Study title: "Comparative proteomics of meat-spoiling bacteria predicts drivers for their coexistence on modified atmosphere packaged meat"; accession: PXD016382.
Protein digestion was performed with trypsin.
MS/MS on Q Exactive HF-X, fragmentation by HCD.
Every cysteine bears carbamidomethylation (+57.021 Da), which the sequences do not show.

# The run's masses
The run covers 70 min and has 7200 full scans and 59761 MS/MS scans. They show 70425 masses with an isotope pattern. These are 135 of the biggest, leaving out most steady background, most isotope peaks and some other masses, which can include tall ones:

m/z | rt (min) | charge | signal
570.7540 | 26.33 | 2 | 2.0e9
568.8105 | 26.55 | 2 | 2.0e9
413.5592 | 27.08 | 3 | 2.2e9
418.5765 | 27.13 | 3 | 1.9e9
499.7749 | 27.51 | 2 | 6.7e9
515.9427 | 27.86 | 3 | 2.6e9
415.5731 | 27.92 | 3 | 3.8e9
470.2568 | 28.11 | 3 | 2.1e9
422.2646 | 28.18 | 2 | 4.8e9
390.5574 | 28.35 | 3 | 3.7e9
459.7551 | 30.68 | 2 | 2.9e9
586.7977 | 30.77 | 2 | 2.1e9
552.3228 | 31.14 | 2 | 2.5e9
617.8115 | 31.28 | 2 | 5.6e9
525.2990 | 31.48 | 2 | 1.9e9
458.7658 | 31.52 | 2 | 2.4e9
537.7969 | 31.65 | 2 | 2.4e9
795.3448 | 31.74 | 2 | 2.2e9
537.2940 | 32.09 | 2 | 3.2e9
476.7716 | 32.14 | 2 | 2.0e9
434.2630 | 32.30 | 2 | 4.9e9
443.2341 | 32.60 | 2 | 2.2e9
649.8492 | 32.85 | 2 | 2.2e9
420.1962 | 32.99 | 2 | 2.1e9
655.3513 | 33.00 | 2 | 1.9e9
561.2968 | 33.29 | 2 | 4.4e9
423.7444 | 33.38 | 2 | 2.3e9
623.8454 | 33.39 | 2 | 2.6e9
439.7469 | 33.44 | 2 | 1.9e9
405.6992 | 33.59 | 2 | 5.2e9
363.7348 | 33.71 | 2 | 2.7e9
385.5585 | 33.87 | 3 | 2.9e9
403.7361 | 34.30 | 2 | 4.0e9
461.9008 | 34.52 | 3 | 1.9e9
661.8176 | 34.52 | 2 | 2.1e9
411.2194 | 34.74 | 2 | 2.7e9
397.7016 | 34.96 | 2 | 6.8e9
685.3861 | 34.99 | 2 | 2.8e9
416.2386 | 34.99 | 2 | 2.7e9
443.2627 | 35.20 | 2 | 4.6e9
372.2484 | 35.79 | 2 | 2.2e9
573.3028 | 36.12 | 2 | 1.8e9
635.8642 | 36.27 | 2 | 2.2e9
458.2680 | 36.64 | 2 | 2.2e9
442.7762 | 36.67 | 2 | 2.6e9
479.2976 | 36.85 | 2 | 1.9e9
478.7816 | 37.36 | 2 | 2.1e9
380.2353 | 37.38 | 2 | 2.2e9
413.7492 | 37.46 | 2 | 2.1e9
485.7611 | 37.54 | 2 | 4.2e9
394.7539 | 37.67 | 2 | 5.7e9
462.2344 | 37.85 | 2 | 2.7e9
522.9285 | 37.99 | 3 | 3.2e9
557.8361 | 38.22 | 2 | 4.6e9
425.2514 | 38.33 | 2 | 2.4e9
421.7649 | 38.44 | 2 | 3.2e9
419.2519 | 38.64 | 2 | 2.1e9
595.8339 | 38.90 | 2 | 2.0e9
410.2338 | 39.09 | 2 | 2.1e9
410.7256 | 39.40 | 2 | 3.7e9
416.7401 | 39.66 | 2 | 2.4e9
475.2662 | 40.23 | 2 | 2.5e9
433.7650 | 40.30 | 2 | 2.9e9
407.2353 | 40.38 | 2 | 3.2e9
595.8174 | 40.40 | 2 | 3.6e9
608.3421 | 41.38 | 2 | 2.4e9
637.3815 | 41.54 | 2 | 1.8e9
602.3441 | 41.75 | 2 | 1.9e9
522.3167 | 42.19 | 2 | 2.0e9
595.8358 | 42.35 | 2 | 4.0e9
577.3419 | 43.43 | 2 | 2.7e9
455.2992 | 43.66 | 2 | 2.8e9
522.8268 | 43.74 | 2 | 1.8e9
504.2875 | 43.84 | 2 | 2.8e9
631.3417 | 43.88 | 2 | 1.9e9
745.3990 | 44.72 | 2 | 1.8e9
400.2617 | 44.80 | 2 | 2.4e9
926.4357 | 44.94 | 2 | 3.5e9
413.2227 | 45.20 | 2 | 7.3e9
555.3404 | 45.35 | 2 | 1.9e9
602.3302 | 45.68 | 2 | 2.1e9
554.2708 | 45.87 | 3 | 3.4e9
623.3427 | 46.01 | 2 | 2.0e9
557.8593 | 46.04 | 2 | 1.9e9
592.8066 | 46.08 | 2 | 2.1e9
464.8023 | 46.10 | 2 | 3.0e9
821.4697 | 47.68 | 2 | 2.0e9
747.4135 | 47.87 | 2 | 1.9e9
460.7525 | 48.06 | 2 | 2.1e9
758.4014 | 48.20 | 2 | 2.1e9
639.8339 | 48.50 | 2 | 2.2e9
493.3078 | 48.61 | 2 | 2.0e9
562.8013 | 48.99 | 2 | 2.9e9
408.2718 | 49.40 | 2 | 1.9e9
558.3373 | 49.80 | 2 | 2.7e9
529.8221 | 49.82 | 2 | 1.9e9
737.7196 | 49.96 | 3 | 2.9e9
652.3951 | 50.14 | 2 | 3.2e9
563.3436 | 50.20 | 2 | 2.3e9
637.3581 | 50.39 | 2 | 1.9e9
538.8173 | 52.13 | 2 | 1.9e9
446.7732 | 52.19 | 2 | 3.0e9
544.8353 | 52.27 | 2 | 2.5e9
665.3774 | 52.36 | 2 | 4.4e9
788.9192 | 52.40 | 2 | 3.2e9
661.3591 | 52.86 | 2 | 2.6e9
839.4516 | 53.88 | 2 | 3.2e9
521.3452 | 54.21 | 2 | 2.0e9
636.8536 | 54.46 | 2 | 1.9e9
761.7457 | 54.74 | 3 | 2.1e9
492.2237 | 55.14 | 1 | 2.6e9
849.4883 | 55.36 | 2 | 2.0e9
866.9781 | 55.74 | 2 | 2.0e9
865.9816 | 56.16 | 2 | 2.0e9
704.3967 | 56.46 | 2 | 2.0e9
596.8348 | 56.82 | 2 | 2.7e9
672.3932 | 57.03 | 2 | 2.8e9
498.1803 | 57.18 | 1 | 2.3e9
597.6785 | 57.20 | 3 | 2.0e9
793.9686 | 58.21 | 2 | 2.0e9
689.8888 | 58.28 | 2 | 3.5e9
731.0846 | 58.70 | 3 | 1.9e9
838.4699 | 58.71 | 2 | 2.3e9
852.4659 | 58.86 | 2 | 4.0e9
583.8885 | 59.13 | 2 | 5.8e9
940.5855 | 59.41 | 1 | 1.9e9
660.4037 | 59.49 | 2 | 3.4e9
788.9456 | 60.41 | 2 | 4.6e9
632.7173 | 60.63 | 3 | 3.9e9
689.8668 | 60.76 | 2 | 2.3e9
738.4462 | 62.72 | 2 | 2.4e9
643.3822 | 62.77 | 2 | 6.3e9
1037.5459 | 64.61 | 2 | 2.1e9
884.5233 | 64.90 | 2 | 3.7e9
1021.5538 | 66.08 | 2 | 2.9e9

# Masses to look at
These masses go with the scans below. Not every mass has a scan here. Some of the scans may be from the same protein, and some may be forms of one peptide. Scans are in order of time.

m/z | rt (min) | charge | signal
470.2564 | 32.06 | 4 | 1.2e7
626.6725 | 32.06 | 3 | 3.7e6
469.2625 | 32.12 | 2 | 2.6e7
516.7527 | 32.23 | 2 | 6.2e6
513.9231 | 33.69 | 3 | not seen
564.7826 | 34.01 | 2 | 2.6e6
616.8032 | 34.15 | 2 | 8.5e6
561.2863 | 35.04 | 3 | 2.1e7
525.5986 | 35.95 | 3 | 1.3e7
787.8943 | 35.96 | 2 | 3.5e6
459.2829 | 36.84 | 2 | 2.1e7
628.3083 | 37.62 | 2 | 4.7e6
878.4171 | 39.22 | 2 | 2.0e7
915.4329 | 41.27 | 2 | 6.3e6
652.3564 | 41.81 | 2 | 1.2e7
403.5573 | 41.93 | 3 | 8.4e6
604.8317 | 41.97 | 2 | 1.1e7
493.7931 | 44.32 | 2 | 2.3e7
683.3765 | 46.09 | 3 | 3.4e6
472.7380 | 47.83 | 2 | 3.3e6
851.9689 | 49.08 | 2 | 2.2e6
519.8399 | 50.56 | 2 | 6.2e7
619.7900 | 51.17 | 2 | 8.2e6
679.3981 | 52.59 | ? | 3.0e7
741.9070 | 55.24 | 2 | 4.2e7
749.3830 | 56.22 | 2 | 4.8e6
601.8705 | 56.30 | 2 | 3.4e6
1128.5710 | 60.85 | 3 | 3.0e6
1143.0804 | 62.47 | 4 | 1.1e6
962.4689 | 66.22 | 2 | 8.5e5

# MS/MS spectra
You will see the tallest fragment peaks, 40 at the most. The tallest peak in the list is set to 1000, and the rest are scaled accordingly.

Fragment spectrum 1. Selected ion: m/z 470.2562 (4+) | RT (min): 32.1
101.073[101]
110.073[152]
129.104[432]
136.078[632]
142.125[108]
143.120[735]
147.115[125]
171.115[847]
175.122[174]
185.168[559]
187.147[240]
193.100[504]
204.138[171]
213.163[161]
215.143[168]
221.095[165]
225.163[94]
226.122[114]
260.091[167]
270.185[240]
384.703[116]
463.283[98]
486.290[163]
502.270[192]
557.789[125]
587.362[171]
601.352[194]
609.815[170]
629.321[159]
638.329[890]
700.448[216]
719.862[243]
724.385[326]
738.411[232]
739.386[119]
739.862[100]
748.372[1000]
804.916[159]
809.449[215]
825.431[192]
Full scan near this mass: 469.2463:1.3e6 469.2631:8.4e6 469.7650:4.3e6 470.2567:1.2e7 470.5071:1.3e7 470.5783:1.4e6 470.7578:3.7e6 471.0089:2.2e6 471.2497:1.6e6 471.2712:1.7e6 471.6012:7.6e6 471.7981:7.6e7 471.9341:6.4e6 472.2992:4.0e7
Top candidate: VAVIGYGSQGHAHAQNLR, 0.99
Protein: Ketol-acid reductoisomerase (NADP(+)) (ilvC, A0A1D2JR28)
Annotation:
y14++ 748.372
y12++ 638.329
b2 171.115
a2 143.120
Imm-Y 136.078
internal-VI-CO 185.168
internal-GY-CO 193.100
y13++ 719.862
b3 270.185
y6 738.411
y7 809.449
y5 601.352
y9++ 502.270
y1 175.122
y11++ 609.815
internal-GY 221.095
internal-VI 213.163
y12-H2O++ 629.321
y15++ 804.916
Imm-H 110.073
y10-NH3++ 557.789
Imm-Q 101.073
y14-NH3++ 739.862

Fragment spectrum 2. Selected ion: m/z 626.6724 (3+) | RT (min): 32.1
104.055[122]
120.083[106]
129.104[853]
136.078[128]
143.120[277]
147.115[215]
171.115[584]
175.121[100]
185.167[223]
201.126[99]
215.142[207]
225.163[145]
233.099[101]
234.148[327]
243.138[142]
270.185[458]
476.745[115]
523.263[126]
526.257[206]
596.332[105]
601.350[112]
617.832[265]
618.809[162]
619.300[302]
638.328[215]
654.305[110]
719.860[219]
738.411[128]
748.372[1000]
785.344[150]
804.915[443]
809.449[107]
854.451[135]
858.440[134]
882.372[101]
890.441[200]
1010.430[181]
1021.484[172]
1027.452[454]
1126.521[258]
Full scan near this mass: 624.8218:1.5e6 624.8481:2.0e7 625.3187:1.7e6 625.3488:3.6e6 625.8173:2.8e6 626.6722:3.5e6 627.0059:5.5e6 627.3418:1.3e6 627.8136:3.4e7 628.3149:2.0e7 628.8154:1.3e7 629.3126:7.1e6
The same neutral mass as scan 1, in a different charge state and at about the same time. The peaks in common include scan 1's y1, y5, y6, y7, y12++, y13++, y14++ and y15++.
Top candidate: VAVIGYGSQGHAHAQNLR, 0.99
Protein: Ketol-acid reductoisomerase (NADP(+)) (ilvC, A0A1D2JR28)
Annotation:
y14++ 748.372
b2 171.115
b3 270.185
y15++ 804.915
a2 143.120
y13++ 719.860
y12++ 638.328
y16++ 854.451
b9-NH3 858.440
y6 738.411
Imm-Y 136.078
y5 601.350
y7 809.449
y1 175.121

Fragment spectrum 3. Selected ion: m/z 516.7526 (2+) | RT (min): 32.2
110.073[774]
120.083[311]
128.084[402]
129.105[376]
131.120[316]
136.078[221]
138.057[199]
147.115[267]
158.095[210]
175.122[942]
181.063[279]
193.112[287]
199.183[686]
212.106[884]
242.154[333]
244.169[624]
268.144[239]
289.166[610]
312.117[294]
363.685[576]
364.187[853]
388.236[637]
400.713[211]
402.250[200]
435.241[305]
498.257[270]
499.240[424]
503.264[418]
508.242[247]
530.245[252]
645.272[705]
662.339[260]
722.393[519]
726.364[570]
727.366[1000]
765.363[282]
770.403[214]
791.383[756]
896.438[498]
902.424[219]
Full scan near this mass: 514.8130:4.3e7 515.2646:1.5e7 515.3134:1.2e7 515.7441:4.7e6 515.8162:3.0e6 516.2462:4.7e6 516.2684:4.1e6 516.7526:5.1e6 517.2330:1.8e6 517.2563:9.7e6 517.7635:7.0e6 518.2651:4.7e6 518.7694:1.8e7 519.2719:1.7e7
Top candidate: (pyro)-QRFDDVNR, 0.99
Protein: ABC transporter ATP-binding protein (CNY62_03795, A0A1D2LNX3)
Annotation:
y1 175.122
b5 645.272
y3 388.236
y2 289.166
y4 503.264
Imm-F 120.083
y6 765.363
b4 530.245
p-NH3++ 508.242
b2 268.144
y1-NH3 158.095

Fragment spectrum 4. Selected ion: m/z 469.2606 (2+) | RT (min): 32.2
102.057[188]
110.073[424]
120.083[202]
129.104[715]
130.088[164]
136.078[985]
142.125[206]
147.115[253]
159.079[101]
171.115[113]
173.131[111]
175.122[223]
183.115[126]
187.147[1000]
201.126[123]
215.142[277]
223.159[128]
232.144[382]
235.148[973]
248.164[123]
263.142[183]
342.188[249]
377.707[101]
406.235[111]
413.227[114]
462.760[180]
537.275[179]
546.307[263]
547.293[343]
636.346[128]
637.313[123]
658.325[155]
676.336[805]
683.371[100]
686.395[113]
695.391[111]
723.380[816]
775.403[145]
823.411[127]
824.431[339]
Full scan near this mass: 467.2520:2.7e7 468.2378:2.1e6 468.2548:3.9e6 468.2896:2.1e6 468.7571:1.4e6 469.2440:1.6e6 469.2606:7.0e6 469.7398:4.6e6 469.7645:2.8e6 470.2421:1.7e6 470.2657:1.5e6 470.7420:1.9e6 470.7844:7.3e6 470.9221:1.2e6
Top candidate: ITSVMSATK, 0.99
Protein: ABC transporter ATP-binding protein (CNY62_03795, A0A1D2LNX3)
Annotation:
a2 187.147
y7 723.380
y1-H2O 129.104
y8 824.431
b2 215.142
y1 147.115
y5 537.275
y1-NH3 130.088
y6 636.346
y2 248.164
y4 406.235

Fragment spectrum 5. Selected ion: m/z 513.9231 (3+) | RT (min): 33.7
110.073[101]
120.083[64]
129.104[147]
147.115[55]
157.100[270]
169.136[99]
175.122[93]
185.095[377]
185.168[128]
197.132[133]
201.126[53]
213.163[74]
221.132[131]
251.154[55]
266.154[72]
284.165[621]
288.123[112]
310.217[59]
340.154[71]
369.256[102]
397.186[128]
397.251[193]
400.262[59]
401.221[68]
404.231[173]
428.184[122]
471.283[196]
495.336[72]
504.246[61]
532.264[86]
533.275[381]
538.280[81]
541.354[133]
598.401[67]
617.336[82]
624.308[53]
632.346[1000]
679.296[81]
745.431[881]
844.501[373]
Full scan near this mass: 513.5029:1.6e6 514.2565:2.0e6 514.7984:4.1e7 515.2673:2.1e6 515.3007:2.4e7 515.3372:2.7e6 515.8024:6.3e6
Top candidate: LRDM(ox)M(ox)PFIDQNK, 0.90
Protein: Ketol-acid reductoisomerase (NADP(+)) (ilvC, A0A1D2JR28)
Annotation:
y1-H2O 129.104
b4 532.264
y5 617.336
b5 679.296
b5++ 340.154
Imm-F 120.083
y4 504.246
y1 147.115
Probably mixed in: SPVIVETGAR, 2+, precursor 514.80. Ions: y1 175.122, b2 185.095, b3 284.165, b4 397.251, y4 404.231, y5 533.275, y6 632.346, y7 745.431, y8 844.501

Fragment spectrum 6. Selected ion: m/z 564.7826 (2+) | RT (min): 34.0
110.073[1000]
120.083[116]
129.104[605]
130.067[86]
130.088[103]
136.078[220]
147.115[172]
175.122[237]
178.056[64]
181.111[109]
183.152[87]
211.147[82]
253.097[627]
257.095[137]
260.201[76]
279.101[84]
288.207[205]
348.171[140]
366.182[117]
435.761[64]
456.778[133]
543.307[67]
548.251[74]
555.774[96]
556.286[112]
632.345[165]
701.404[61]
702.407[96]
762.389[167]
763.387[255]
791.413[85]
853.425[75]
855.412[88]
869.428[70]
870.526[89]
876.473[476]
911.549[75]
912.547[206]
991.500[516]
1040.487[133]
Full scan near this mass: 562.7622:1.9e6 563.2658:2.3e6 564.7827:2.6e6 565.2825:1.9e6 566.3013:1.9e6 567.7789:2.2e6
Top candidate: HDLMSQEIR, 0.90
Protein: NAD kinase (ppnKA, A0A1D2LYB7)
Annotation:
Imm-H 110.073
b2 253.097
y8 991.500
y7 876.473
y6 763.387
y1 175.122
y2 288.207
y5 632.345
b3-H2O 348.171
b3 366.182
p-H2O++ 555.774

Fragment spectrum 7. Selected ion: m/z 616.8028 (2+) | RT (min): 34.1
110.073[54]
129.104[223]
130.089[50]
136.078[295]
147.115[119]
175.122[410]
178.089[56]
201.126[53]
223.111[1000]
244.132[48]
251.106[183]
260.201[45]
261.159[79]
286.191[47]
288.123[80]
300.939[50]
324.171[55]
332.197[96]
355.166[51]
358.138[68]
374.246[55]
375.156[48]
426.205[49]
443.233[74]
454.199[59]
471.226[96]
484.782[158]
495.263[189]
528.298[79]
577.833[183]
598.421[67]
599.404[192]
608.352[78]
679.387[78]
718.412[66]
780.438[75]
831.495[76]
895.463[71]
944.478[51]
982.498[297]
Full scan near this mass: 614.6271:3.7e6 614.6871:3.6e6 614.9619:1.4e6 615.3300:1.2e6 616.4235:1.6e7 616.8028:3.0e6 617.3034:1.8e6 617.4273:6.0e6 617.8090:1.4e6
Top candidate: SYSDTAIYANK, 0.99
Protein: ABC transporter ATP-binding protein (CNY62_03795, A0A1D2LNX3)
Annotation:
a2 223.111
y9 982.498
Imm-Y 136.078
y1-H2O 129.104
y4 495.263
b2 251.106
y1 147.115
y3 332.197
internal-DTA 288.123
y2 261.159
y6 679.387
y5 608.352
y7 780.438
y8 895.463
y1-NH3 130.089
y2-NH3 244.132
internal-SDTA 375.156

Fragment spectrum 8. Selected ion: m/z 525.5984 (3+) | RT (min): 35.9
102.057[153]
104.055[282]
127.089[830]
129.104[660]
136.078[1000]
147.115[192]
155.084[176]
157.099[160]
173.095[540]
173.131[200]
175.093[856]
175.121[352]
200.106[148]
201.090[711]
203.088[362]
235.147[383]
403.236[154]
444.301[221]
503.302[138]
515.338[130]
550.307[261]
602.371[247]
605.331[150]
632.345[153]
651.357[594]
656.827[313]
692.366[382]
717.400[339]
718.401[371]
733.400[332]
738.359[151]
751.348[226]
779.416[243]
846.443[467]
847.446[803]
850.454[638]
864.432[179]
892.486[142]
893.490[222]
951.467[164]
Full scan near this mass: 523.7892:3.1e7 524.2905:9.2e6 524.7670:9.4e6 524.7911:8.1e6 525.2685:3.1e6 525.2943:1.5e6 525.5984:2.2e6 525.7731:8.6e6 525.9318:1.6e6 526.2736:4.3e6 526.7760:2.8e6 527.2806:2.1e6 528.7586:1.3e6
Top candidate: VYYDDSVKEDTLK, 0.90
Protein: Ketol-acid reductoisomerase (NADP(+)) (ilvC, A0A1D2JR28)
Annotation:
Imm-Y 136.078
a2 235.147
y6 733.400
y11++ 656.827
y1 147.115
y12++ 738.359

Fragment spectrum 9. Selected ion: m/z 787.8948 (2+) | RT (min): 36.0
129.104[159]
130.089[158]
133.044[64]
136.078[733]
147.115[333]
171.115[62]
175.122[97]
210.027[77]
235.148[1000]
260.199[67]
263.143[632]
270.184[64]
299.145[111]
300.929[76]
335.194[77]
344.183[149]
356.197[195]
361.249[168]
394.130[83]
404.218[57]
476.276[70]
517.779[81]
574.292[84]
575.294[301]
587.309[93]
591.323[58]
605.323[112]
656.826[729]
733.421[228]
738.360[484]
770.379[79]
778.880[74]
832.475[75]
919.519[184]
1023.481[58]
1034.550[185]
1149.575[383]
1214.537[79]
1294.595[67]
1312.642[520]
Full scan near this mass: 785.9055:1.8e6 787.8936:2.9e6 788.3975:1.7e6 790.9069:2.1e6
Same neutral mass as scan 8, at another charge and at about the same time. The peaks in common include scan 8's y1, y11++ and y12++.
Top candidate: VYYDDSVKEDTLK, 0.99
Protein: Ketol-acid reductoisomerase (NADP(+)) (ilvC, A0A1D2JR28)
Annotation:
a2 235.148
Imm-Y 136.078
y11++ 656.826
b2 263.143
y11 1312.642
y12++ 738.360
y10 1149.575
y1 147.115
y10++ 575.294
y6 733.421
y9 1034.550
y8 919.519
y3 361.249
y1-H2O 129.104
y1-NH3 130.089
y5 605.323
y5-H2O 587.309
internal-YDD 394.130
y9++ 517.779
b10 1214.537
p-H2O++ 778.880
y4 476.276
y2 260.199

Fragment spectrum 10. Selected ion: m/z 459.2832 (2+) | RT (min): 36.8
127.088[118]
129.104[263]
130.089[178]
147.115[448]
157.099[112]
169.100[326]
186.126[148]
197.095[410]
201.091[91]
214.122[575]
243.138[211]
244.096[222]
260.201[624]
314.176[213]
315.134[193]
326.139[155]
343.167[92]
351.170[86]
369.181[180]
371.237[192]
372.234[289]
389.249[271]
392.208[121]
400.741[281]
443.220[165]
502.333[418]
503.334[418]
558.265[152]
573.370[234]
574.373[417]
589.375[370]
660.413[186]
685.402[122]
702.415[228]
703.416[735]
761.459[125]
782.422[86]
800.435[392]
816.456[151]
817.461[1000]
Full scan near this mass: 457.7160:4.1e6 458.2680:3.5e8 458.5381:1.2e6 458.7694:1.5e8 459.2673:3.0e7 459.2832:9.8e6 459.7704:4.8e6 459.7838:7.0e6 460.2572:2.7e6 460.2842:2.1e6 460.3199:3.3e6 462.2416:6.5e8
Top candidate: VGTASLITR, 0.99
Protein: ABC transporter ATP-binding protein (CNY62_03795, A0A1D2LNX3)
Annotation:
y4 502.333
y5 589.375
y3-NH3 372.234
y8-H2O++ 400.741
y3 389.249
a2 129.104
y3-H2O 371.237
y6 660.413
y7 761.459
b2 157.099
Probably mixed in: VNEALEIK, 2+, precursor 458.27. Ions: y1 147.115, b2 214.122, y2 260.201, b3 343.167, y5 573.370, y6 702.415, y7 816.456

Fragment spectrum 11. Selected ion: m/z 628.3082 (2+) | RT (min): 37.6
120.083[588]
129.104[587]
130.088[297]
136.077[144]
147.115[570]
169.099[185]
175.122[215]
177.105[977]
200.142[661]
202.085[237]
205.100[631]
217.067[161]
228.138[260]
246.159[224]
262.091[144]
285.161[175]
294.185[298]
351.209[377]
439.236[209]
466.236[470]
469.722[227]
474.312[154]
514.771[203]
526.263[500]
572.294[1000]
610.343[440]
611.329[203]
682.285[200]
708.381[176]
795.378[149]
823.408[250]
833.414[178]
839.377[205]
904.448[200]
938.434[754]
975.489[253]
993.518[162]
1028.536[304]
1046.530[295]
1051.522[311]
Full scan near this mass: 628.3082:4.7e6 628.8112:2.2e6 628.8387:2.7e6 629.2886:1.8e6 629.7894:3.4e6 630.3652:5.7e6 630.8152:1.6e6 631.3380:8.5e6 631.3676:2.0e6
Top candidate: GFIDDNKN(deam)GFK, 0.98
Protein: Ketol-acid reductoisomerase (NADP(+)) (ilvC, A0A1D2JR28)
Annotation:
a2 177.105
y8 938.434
b2 205.100
Imm-F 120.083
y1-H2O 129.104
y1 147.115
y9++ 526.263
y4 466.236
y3 351.209
y9 1051.522
y2 294.185
y1-NH3 130.088
y7 823.408
y8++ 469.722
y6 708.381

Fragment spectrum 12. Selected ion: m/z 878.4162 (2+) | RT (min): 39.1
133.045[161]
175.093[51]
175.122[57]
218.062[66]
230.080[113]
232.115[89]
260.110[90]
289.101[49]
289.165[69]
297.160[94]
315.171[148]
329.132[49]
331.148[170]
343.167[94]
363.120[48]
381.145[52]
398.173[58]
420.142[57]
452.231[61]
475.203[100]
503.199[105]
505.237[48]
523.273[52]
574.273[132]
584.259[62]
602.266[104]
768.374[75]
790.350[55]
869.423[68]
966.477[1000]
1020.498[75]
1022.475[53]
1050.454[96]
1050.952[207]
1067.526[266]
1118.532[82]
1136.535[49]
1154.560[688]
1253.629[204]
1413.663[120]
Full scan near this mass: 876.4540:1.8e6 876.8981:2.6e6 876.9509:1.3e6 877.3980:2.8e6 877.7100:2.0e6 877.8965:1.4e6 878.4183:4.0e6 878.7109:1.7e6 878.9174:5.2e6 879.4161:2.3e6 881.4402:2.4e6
Top candidate: GDGLCVSTPTGSTAYNR, 0.99
Protein: NAD kinase (ppnKA, A0A1D2LYB7)
Annotation:
y9 966.477
y11 1154.560
y10 1067.526
y12 1253.629
internal-GLC 331.148
Imm-C(cam) 133.045
a4 315.171
a6 574.273
y13 1413.663
b3 230.080
b5 503.199
b6 602.266
a5 475.203
b4 343.167
internal-CV 260.110
internal-CV-CO 232.115
y7 768.374
y2 289.165
y8 869.423
b6-H2O 584.259
y3 452.231
y1 175.122
b8 790.350
y4 523.273

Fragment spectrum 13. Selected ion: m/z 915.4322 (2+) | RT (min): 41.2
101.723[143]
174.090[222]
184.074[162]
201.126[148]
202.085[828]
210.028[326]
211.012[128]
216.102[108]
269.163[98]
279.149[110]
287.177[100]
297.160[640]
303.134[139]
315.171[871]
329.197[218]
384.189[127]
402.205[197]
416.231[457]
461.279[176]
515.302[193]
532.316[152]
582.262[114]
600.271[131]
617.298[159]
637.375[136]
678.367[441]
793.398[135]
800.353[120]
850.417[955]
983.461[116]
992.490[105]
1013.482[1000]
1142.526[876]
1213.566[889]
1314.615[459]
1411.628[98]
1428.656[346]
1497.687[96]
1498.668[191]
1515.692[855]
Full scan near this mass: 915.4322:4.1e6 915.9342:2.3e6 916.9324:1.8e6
Top candidate: NSISNTAEYGDYVSGPR, 0.99
Protein: Ketol-acid reductoisomerase (NADP(+)) (ilvC, A0A1D2JR28)
Annotation:
y9 1013.482
y8 850.417
y11 1213.566
y10 1142.526
b3 315.171
y14 1515.692
b2 202.085
b3-H2O 297.160
y12 1314.615
y4 416.231
y6 678.367
y13 1428.656
a2 174.090
y3 329.197
b4 402.205
y5 515.302
y14-NH3 1498.668
b2-H2O 184.074
b6 617.298
internal-SI 201.126
internal-SNT 303.134
y7 793.398
b6-NH3 600.271
b4-H2O 384.189
b8-NH3 800.353
internal-NT 216.102
a3 287.177
y13-NH3 1411.628
y14-H2O 1497.687

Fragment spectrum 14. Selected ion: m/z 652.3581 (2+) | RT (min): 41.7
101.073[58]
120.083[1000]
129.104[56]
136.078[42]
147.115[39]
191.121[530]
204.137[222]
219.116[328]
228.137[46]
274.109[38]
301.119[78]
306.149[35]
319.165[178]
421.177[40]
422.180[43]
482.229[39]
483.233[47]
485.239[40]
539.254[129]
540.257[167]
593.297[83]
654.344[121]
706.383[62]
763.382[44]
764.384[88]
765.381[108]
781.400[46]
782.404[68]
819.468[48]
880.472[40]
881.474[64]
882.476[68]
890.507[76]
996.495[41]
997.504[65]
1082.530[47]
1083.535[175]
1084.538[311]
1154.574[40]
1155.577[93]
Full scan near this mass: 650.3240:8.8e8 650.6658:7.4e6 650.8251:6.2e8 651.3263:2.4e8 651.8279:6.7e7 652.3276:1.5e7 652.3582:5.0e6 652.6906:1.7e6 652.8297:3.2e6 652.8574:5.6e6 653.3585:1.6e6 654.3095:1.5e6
Top candidate: GDQIAIIGSTGSGK, 0.99
Protein: ABC transporter ATP-binding protein (CNY62_03795, A0A1D2LNX3)
Annotation:
y2 204.137
y7 593.297
b3 301.119
y10 890.507
y8 706.383
Imm-Q 101.073
y1-H2O 129.104
y9 819.468
b5 485.239
y1 147.115

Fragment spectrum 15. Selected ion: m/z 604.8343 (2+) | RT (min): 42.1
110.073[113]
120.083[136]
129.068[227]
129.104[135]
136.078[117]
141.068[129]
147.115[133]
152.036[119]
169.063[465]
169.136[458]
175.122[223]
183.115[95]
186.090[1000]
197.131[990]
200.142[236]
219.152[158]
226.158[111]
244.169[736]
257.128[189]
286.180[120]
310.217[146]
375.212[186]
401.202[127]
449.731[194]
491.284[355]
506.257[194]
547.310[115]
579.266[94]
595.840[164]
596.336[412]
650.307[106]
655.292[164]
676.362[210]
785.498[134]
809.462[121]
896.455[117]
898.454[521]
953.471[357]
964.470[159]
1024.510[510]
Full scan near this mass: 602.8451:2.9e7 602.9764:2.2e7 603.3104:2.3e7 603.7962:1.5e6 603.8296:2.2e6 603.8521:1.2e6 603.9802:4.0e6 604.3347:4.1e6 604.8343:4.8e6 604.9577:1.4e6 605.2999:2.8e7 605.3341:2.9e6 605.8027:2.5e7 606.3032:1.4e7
Top candidate: DNGHDVIIGIR, 0.90
Protein: Ketol-acid reductoisomerase (NADP(+)) (ilvC, A0A1D2JR28)
Annotation:
y1 175.122
y7 785.498
y10++ 547.310
Imm-H 110.073

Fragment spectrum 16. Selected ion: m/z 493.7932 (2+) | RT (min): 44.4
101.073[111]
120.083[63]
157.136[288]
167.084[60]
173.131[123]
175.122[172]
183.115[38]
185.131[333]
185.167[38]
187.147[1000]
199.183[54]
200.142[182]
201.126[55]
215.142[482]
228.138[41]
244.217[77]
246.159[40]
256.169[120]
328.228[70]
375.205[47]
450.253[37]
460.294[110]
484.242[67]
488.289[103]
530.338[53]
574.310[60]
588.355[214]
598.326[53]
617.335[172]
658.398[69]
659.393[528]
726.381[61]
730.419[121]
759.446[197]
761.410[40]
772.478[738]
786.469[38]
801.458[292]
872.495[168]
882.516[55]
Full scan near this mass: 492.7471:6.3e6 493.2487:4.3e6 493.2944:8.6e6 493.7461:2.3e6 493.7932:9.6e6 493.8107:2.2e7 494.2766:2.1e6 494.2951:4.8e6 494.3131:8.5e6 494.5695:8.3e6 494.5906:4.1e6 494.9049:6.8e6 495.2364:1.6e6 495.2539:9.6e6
Top candidate: IAALELAER selected as M+1, 0.90
Protein: Translation initiation factor IF-3 (infC, A0A291KE11)
Annotation:
b2 185.131
y7 801.458
a2 157.136
y5 617.335
y1 175.122
y8 872.495
y6 730.419
b3 256.169
y4 488.289
y3 375.205
Probably mixed in: TLLAQTLAR, 2+, precursor 493.81. Ions: b2 215.142, y2 246.159, b3 328.228, y4 460.294, y5 588.355, y6 659.393, y7 772.478

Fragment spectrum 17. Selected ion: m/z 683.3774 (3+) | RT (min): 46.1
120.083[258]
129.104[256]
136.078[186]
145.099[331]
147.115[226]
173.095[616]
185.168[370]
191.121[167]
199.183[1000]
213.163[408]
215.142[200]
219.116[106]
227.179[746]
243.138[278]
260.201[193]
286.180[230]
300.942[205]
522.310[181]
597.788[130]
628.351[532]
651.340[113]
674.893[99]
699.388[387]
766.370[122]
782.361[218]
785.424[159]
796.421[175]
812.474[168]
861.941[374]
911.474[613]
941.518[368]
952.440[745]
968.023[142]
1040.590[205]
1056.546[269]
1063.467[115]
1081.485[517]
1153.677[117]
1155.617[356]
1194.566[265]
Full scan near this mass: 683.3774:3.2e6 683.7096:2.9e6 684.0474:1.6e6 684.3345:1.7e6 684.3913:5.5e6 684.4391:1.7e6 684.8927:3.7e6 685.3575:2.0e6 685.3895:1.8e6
Top candidate: ILVMDEGHLVGVGTHETLK, 0.99
Protein: ABC transporter ATP-binding protein (CNY62_03795, A0A1D2LNX3)
Annotation:
a2 199.183
b2 227.179
y17++ 911.474
y16++ 861.941
y9 941.518
y1-H2O 129.104
y1 147.115
y10 1040.590
y2 260.201
y15++ 796.421
y7 785.424
y18++ 968.023
y11 1153.677
Probably mixed in: TALEGEDFEDIK, 2+, precursor 683.83. Ions: b2 173.095, b3 286.180, y5 651.340, y6 766.370, y8 952.440, y9 1081.485, y10 1194.566

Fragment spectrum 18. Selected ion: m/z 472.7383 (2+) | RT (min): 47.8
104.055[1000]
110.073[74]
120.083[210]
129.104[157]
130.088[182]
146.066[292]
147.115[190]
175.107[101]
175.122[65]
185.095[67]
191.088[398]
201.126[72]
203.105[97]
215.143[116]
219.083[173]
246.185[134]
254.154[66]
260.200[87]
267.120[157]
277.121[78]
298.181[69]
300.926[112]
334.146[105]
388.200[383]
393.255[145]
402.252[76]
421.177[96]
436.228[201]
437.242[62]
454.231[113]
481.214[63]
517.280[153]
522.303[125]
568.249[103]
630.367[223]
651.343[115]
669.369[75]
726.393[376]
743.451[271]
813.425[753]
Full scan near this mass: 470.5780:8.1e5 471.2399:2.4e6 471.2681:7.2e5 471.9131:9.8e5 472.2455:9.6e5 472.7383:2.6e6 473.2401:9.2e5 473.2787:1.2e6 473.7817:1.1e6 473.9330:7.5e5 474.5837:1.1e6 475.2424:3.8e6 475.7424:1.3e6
Top candidate: MSGFEFVK, 0.99
Protein: ABC transporter permease (appC, A0A1D2K5K8)
Annotation:
Imm-M 104.055
y7 813.425
a2 191.088
y6 726.393
Imm-F 120.083
y1 147.115
y1-NH3 130.088
b2 219.083
y1-H2O 129.104
y3 393.255
y2 246.185
y4 522.303
internal-GFE 334.146
internal-SGFE 421.177
internal-FE 277.121
y5 669.369
internal-GFEF 481.214
Probably mixed in: TTLLDNLR, 2+, precursor 473.28. Ions: y1 175.122, b2 203.105, y3 402.252, y4 517.280, y5 630.367, y6 743.451

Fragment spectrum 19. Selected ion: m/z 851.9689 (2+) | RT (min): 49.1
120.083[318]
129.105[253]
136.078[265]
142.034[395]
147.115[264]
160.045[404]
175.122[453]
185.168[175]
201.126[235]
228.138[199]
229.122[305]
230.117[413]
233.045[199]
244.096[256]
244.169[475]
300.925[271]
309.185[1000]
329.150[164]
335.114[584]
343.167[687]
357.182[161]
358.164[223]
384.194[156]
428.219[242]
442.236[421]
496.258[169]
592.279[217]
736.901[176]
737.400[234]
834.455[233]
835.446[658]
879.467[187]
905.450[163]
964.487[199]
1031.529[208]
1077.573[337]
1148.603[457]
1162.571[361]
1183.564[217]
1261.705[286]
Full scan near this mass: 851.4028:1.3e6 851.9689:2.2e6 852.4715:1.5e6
Top candidate: INDVLALEPEIHDPK, 0.99
Protein: ABC transporter ATP-binding protein (CNY62_03795, A0A1D2LNX3)
Annotation:
b3 343.167
y7 835.446
y2 244.169
y10 1148.603
b4 442.236
y9 1077.573
y11 1261.705
y1 147.115
y1-H2O 129.105
internal-PEIHD 592.279
b2 228.138
y8 964.487
y4 496.258
internal-NDV 329.150

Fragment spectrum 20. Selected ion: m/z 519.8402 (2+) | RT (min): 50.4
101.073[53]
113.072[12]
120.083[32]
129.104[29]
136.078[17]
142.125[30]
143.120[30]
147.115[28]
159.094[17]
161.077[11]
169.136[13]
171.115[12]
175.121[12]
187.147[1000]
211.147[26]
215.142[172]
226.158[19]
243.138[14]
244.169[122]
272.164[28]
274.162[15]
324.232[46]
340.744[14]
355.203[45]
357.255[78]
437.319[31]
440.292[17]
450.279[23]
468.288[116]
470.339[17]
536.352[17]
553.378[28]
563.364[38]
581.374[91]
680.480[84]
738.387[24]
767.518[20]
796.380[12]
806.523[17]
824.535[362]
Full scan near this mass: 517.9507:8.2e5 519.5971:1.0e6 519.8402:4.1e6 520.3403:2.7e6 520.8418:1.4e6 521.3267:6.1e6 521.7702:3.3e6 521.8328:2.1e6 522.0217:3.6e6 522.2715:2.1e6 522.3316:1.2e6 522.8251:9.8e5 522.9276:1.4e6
Top candidate: TIGSPLILPK, 0.99
Protein: NAD kinase (ppnKA, A0A1D2LYB7)
Annotation:
a2 187.147
y8 824.535
b2 215.142
y2 244.169
y6 680.480
y3 357.255
internal-PLI 324.232
internal-IGSP 355.203
internal-PLIL 437.319
internal-IG-CO 143.120
y1-H2O 129.104
b3 272.164
y1 147.115
internal-PL 211.147
y7 767.518
y2-H2O 226.158
y4 470.339
y8-H2O 806.523
y6++ 340.744
internal-IG 171.115

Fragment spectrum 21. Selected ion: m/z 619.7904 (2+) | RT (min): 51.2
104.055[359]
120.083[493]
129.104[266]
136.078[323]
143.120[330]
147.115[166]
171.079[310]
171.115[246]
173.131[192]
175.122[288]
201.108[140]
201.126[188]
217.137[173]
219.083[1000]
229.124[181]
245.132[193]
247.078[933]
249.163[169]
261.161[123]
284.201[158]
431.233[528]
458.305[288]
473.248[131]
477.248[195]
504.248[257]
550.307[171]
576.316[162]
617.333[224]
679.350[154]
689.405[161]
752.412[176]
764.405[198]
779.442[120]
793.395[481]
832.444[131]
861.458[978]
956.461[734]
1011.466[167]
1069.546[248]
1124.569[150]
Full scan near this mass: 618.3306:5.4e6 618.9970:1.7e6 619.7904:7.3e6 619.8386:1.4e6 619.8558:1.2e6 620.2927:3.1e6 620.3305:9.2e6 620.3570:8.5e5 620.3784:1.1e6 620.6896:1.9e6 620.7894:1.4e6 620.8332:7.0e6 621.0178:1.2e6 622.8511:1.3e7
Relative to scan 5, this peptide measures about 301.18 Da lighter. The peaks in common include scan 5's y1, y4 and y5.
Top candidate: DMMPFIDQNK, 0.99
Protein: Ketol-acid reductoisomerase (NADP(+)) (ilvC, A0A1D2JR28)
Annotation:
a2 219.083
y7 861.458
b2 247.078
y7++ 431.233
Imm-F 120.083
Imm-M 104.055
y1-H2O 129.104
y4 504.248
y5 617.333
y6 764.405
internal-PF 245.132
internal-PF-CO 217.137
y1 147.115
internal-PFID 473.248
y2 261.161

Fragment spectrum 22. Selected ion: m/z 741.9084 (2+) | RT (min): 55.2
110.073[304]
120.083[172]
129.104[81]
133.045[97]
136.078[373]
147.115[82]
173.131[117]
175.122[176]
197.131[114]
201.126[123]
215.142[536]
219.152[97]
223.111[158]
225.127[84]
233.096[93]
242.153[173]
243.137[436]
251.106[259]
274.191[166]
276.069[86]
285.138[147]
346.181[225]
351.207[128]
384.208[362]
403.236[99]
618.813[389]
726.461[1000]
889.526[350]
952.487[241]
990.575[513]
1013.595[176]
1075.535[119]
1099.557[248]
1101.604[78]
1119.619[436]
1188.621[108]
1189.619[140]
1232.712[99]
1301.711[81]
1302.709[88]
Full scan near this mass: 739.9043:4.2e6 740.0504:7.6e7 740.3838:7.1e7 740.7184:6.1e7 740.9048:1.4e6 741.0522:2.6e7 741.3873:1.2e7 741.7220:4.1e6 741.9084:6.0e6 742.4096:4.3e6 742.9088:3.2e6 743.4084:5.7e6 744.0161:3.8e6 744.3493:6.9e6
Top candidate: YSIETYPLIEVR, 0.99
Protein: NAD kinase (ppnKA, A0A1D2LYB7)
Annotation:
y6 726.461
internal-IE-CO 215.142
y8 990.575
internal-IE 243.137
y9 1119.619
Imm-Y 136.078
y7 889.526
b2 251.106
b3-H2O 346.181
y1 175.122
y2 274.191
a2 223.111
internal-SI 201.126
internal-SI-CO 173.131
y3 403.236
y10 1232.712
b2-H2O 233.096
y11-NH3 1302.709
internal-IE-H2O 225.127
y9-H2O 1101.604

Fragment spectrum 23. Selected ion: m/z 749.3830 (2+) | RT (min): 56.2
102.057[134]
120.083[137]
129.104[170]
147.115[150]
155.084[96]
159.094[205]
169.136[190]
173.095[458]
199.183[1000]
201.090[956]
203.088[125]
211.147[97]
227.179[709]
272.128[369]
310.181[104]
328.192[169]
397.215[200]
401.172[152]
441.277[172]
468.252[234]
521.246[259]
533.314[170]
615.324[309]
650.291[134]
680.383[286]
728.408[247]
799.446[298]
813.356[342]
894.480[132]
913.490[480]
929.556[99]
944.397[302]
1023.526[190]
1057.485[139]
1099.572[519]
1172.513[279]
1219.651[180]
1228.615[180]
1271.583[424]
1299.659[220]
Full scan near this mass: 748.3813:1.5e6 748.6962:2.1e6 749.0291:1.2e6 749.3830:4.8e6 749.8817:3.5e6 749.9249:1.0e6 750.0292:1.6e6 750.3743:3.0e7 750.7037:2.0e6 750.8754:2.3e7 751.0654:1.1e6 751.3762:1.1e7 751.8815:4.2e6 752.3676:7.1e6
Top candidate: LIVDLMYEGGMEK, 0.99
Protein: Ketol-acid reductoisomerase (NADP(+)) (ilvC, A0A1D2JR28)
Annotation:
a2 199.183
b2 227.179
y11 1271.583
y7 813.356
y8 944.397
y10 1172.513
y5 521.246
b4 441.277
y1-H2O 129.104
internal-IVD 328.192
y1 147.115
y9 1057.485
Imm-E 102.057
y6 650.291
Probably mixed in: AEAEWNALFASYK, 2+, precursor 750.37. Ions: b2 201.090, b3 272.128, y2 310.181, y3 397.215, b4 401.172, y4 468.252, y5 615.324, y6 728.408, y7 799.446, y8 913.490, y9 1099.572, y10 1228.615, y11 1299.659

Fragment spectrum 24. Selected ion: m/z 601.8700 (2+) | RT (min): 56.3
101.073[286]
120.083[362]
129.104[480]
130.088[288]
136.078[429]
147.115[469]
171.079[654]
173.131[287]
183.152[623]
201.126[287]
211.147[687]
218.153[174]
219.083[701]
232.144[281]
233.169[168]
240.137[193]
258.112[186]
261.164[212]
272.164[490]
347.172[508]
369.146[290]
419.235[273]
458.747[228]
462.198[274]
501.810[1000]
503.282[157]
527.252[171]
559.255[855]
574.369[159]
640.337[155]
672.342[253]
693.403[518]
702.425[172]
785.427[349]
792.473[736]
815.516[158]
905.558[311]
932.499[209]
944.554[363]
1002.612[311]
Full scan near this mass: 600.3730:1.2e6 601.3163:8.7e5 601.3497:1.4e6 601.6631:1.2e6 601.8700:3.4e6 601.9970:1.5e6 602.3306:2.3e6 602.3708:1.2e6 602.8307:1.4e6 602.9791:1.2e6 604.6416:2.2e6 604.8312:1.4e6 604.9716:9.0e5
Top candidate: ISPLVSQFLAK, 0.99
Protein: Homoserine O-acetyltransferase (metX, A0A2X0QEB0)
Annotation:
y9++ 501.810
y7 792.473
y6 693.403
y1-H2O 129.104
y1 147.115
Imm-F 120.083
y9 1002.612
y8 905.558
y1-NH3 130.088
a2 173.131
b2 201.126
Imm-Q 101.073
y2 218.153

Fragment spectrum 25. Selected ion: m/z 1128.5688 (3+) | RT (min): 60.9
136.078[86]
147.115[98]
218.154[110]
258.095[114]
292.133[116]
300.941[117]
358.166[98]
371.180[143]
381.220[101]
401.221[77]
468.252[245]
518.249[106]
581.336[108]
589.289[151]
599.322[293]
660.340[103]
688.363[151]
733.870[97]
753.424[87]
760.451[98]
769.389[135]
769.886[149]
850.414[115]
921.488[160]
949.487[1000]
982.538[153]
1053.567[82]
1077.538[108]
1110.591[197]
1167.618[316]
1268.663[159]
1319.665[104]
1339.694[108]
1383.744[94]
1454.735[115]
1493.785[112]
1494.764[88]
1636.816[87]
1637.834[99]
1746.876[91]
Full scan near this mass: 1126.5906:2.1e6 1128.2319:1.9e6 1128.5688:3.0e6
Top candidate: RTFTEGSAVPCLFAVYQDATGGATQTALSYAK selected as M+2, 0.95
Protein: Ketol-acid reductoisomerase (NADP(+)) (ilvC, A0A1D2JR28)
Annotation:
b9 949.487
y12 1167.618
y4 468.252
y11 1110.591
a9 921.488
y13 1268.663
y9 982.538
internal-PCLFAV 688.363
internal-PCLFA 589.289
b14++ isotope 769.886
internal-PCL 371.180
b14++ 769.389
internal-YQ 292.133
y15 1454.735
b8 850.414
internal-PC 258.095
y2 218.154
y14 1339.694
y5 581.336
internal-PCLF 518.249
b12 1319.665
b12++ 660.340
y3 381.220
y1 147.115
b13++ 733.870
b15 1636.816
y7 753.424
Imm-Y 136.078
y10 1053.567

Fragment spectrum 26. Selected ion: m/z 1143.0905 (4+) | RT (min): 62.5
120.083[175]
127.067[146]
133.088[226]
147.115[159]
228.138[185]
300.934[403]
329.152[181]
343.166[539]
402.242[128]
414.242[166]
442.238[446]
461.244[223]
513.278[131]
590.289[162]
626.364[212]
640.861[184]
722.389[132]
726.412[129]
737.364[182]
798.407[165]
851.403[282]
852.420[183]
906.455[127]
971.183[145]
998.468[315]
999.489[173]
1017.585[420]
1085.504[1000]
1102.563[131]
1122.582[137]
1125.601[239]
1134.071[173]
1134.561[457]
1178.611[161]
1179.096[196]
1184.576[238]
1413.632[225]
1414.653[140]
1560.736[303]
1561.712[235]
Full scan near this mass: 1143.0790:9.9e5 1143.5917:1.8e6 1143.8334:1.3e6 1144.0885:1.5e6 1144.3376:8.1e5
Compared with scan 19, this peptide measures about 2866.41 Da heavier. Shared peaks include that scan's b2, b3, b4 and y1.
Top candidate: INDVLALEPEIHDPKQPQTTNSVEQLVFDNVSFNFENAEK, 0.90
Protein: ABC transporter ATP-binding protein (CNY62_03795, A0A1D2LNX3)
Annotation:
y9 1085.504
b3 343.166
b4 442.238
y8 998.468
y13 1560.736
y7 851.403
y10 1184.576
y12 1413.632
y4 461.244
b6 626.364
b2 228.138
y6 737.364
internal-NDV 329.152
Imm-F 120.083
a4 414.242
y5 590.289
y1 147.115

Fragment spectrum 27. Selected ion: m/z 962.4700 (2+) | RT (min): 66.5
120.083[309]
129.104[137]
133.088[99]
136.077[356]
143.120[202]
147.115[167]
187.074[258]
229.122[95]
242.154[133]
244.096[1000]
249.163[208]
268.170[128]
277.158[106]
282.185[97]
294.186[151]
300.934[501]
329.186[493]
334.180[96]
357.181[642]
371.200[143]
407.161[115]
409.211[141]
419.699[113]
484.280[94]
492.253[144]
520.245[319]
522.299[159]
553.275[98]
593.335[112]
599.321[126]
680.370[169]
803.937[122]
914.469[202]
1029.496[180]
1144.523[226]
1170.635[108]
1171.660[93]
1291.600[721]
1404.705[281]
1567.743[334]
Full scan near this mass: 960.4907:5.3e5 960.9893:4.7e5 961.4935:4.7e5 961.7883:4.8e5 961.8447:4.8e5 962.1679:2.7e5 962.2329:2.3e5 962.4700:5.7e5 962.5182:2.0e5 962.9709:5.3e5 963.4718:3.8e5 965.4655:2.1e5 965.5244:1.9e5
Top candidate: DAGIYIFDDSFSALDFK, 0.99
Protein: ABC transporter ATP-binding protein (CNY62_03795, A0A1D2LNX3)
Annotation:
b3 244.096
y11 1291.600
b4 357.181
a4 329.186
Imm-Y 136.077
y13 1567.743
b5 520.245
Imm-F 120.083
y12 1404.705
b2 187.074
y10 1144.523
y8 914.469
y9 1029.496
y6 680.370
y1 147.115
y4 522.299
y2 294.186
a5 492.253
y3 409.211
y1-H2O 129.104
internal-AGI 242.154
y5 593.335
y2-NH3 277.158
internal-GIY 334.180
internal-LD 229.122

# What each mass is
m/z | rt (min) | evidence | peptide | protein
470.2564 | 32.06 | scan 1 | VAVIGYGSQGHAHAQNLR | ilvC
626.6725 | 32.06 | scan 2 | VAVIGYGSQGHAHAQNLR | ilvC
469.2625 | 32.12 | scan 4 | ITSVMSATK | ABC transporter ATP-binding protein (A0A1D2LNX3)
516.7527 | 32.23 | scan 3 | (pyro)-QRFDDVNR | ABC transporter ATP-binding protein (A0A1D2LNX3)
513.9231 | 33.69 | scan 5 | LRDM(ox)M(ox)PFIDQNK | ilvC
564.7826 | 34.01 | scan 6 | HDLMSQEIR | ppnKA
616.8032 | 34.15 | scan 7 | SYSDTAIYANK | ABC transporter ATP-binding protein (A0A1D2LNX3)
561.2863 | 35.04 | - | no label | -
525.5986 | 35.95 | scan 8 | VYYDDSVKEDTLK | ilvC
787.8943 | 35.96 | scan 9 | VYYDDSVKEDTLK | ilvC
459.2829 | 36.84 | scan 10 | VGTASLITR | ABC transporter ATP-binding protein (A0A1D2LNX3)
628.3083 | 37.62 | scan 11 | GFIDDNKN(deam)GFK | ilvC
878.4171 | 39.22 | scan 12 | GDGLCVSTPTGSTAYNR | ppnKA
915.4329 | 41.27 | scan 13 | NSISNTAEYGDYVSGPR | ilvC
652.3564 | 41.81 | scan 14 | GDQIAIIGSTGSGK | ABC transporter ATP-binding protein (A0A1D2LNX3)
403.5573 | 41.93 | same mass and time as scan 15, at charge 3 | DNGHDVIIGIR | ilvC
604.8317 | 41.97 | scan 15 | DNGHDVIIGIR | ilvC
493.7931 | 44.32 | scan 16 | IAALELAER selected as M+1 | infC
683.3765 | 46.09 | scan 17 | ILVMDEGHLVGVGTHETLK | ABC transporter ATP-binding protein (A0A1D2LNX3)
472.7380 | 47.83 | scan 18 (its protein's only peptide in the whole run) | MSGFEFVK | appC (rests on one peptide)
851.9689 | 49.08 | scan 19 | INDVLALEPEIHDPK | ABC transporter ATP-binding protein (A0A1D2LNX3)
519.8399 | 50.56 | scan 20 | TIGSPLILPK | ppnKA
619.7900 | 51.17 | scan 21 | DMMPFIDQNK | ilvC
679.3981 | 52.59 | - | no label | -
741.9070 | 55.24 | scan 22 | YSIETYPLIEVR | ppnKA
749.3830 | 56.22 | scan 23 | LIVDLMYEGGMEK | ilvC
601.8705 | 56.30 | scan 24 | ISPLVSQFLAK | metX
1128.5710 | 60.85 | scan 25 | RTFTEGSAVPCLFAVYQDATGGATQTALSYAK selected as M+2 | ilvC
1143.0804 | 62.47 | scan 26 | INDVLALEPEIHDPKQPQTTNSVEQLVFDNVSFNFENAEK | ABC transporter ATP-binding protein (A0A1D2LNX3)
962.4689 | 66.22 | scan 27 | DAGIYIFDDSFSALDFK | ABC transporter ATP-binding protein (A0A1D2LNX3)

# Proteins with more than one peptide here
- Scans 1, 2, 5, 8, 9, 11, 13, 15, 21, 23 and 25: 9 peptides of Ketol-acid reductoisomerase (NADP(+)) (ilvC, A0A1D2JR28). These scans cover residues 4-16, 20-48, 138-169, 233-245, 248-264, 289-299 and 320-331 of its 331 residues.
- Scans 3, 4, 7, 10, 14, 17, 19, 26 and 27: 9 peptides of ABC transporter ATP-binding protein (CNY62_03795, A0A1D2LNX3). These scans cover residues 107-115, 216-234, 306-345, 358-371, 486-502 and 527-554 of its 574 residues.
- Scans 6, 12, 20 and 22: 4 peptides of NAD kinase (ppnKA, A0A1D2LYB7). These scans cover residues 9-17, 95-106, 148-164 and 193-202 of its 262 residues.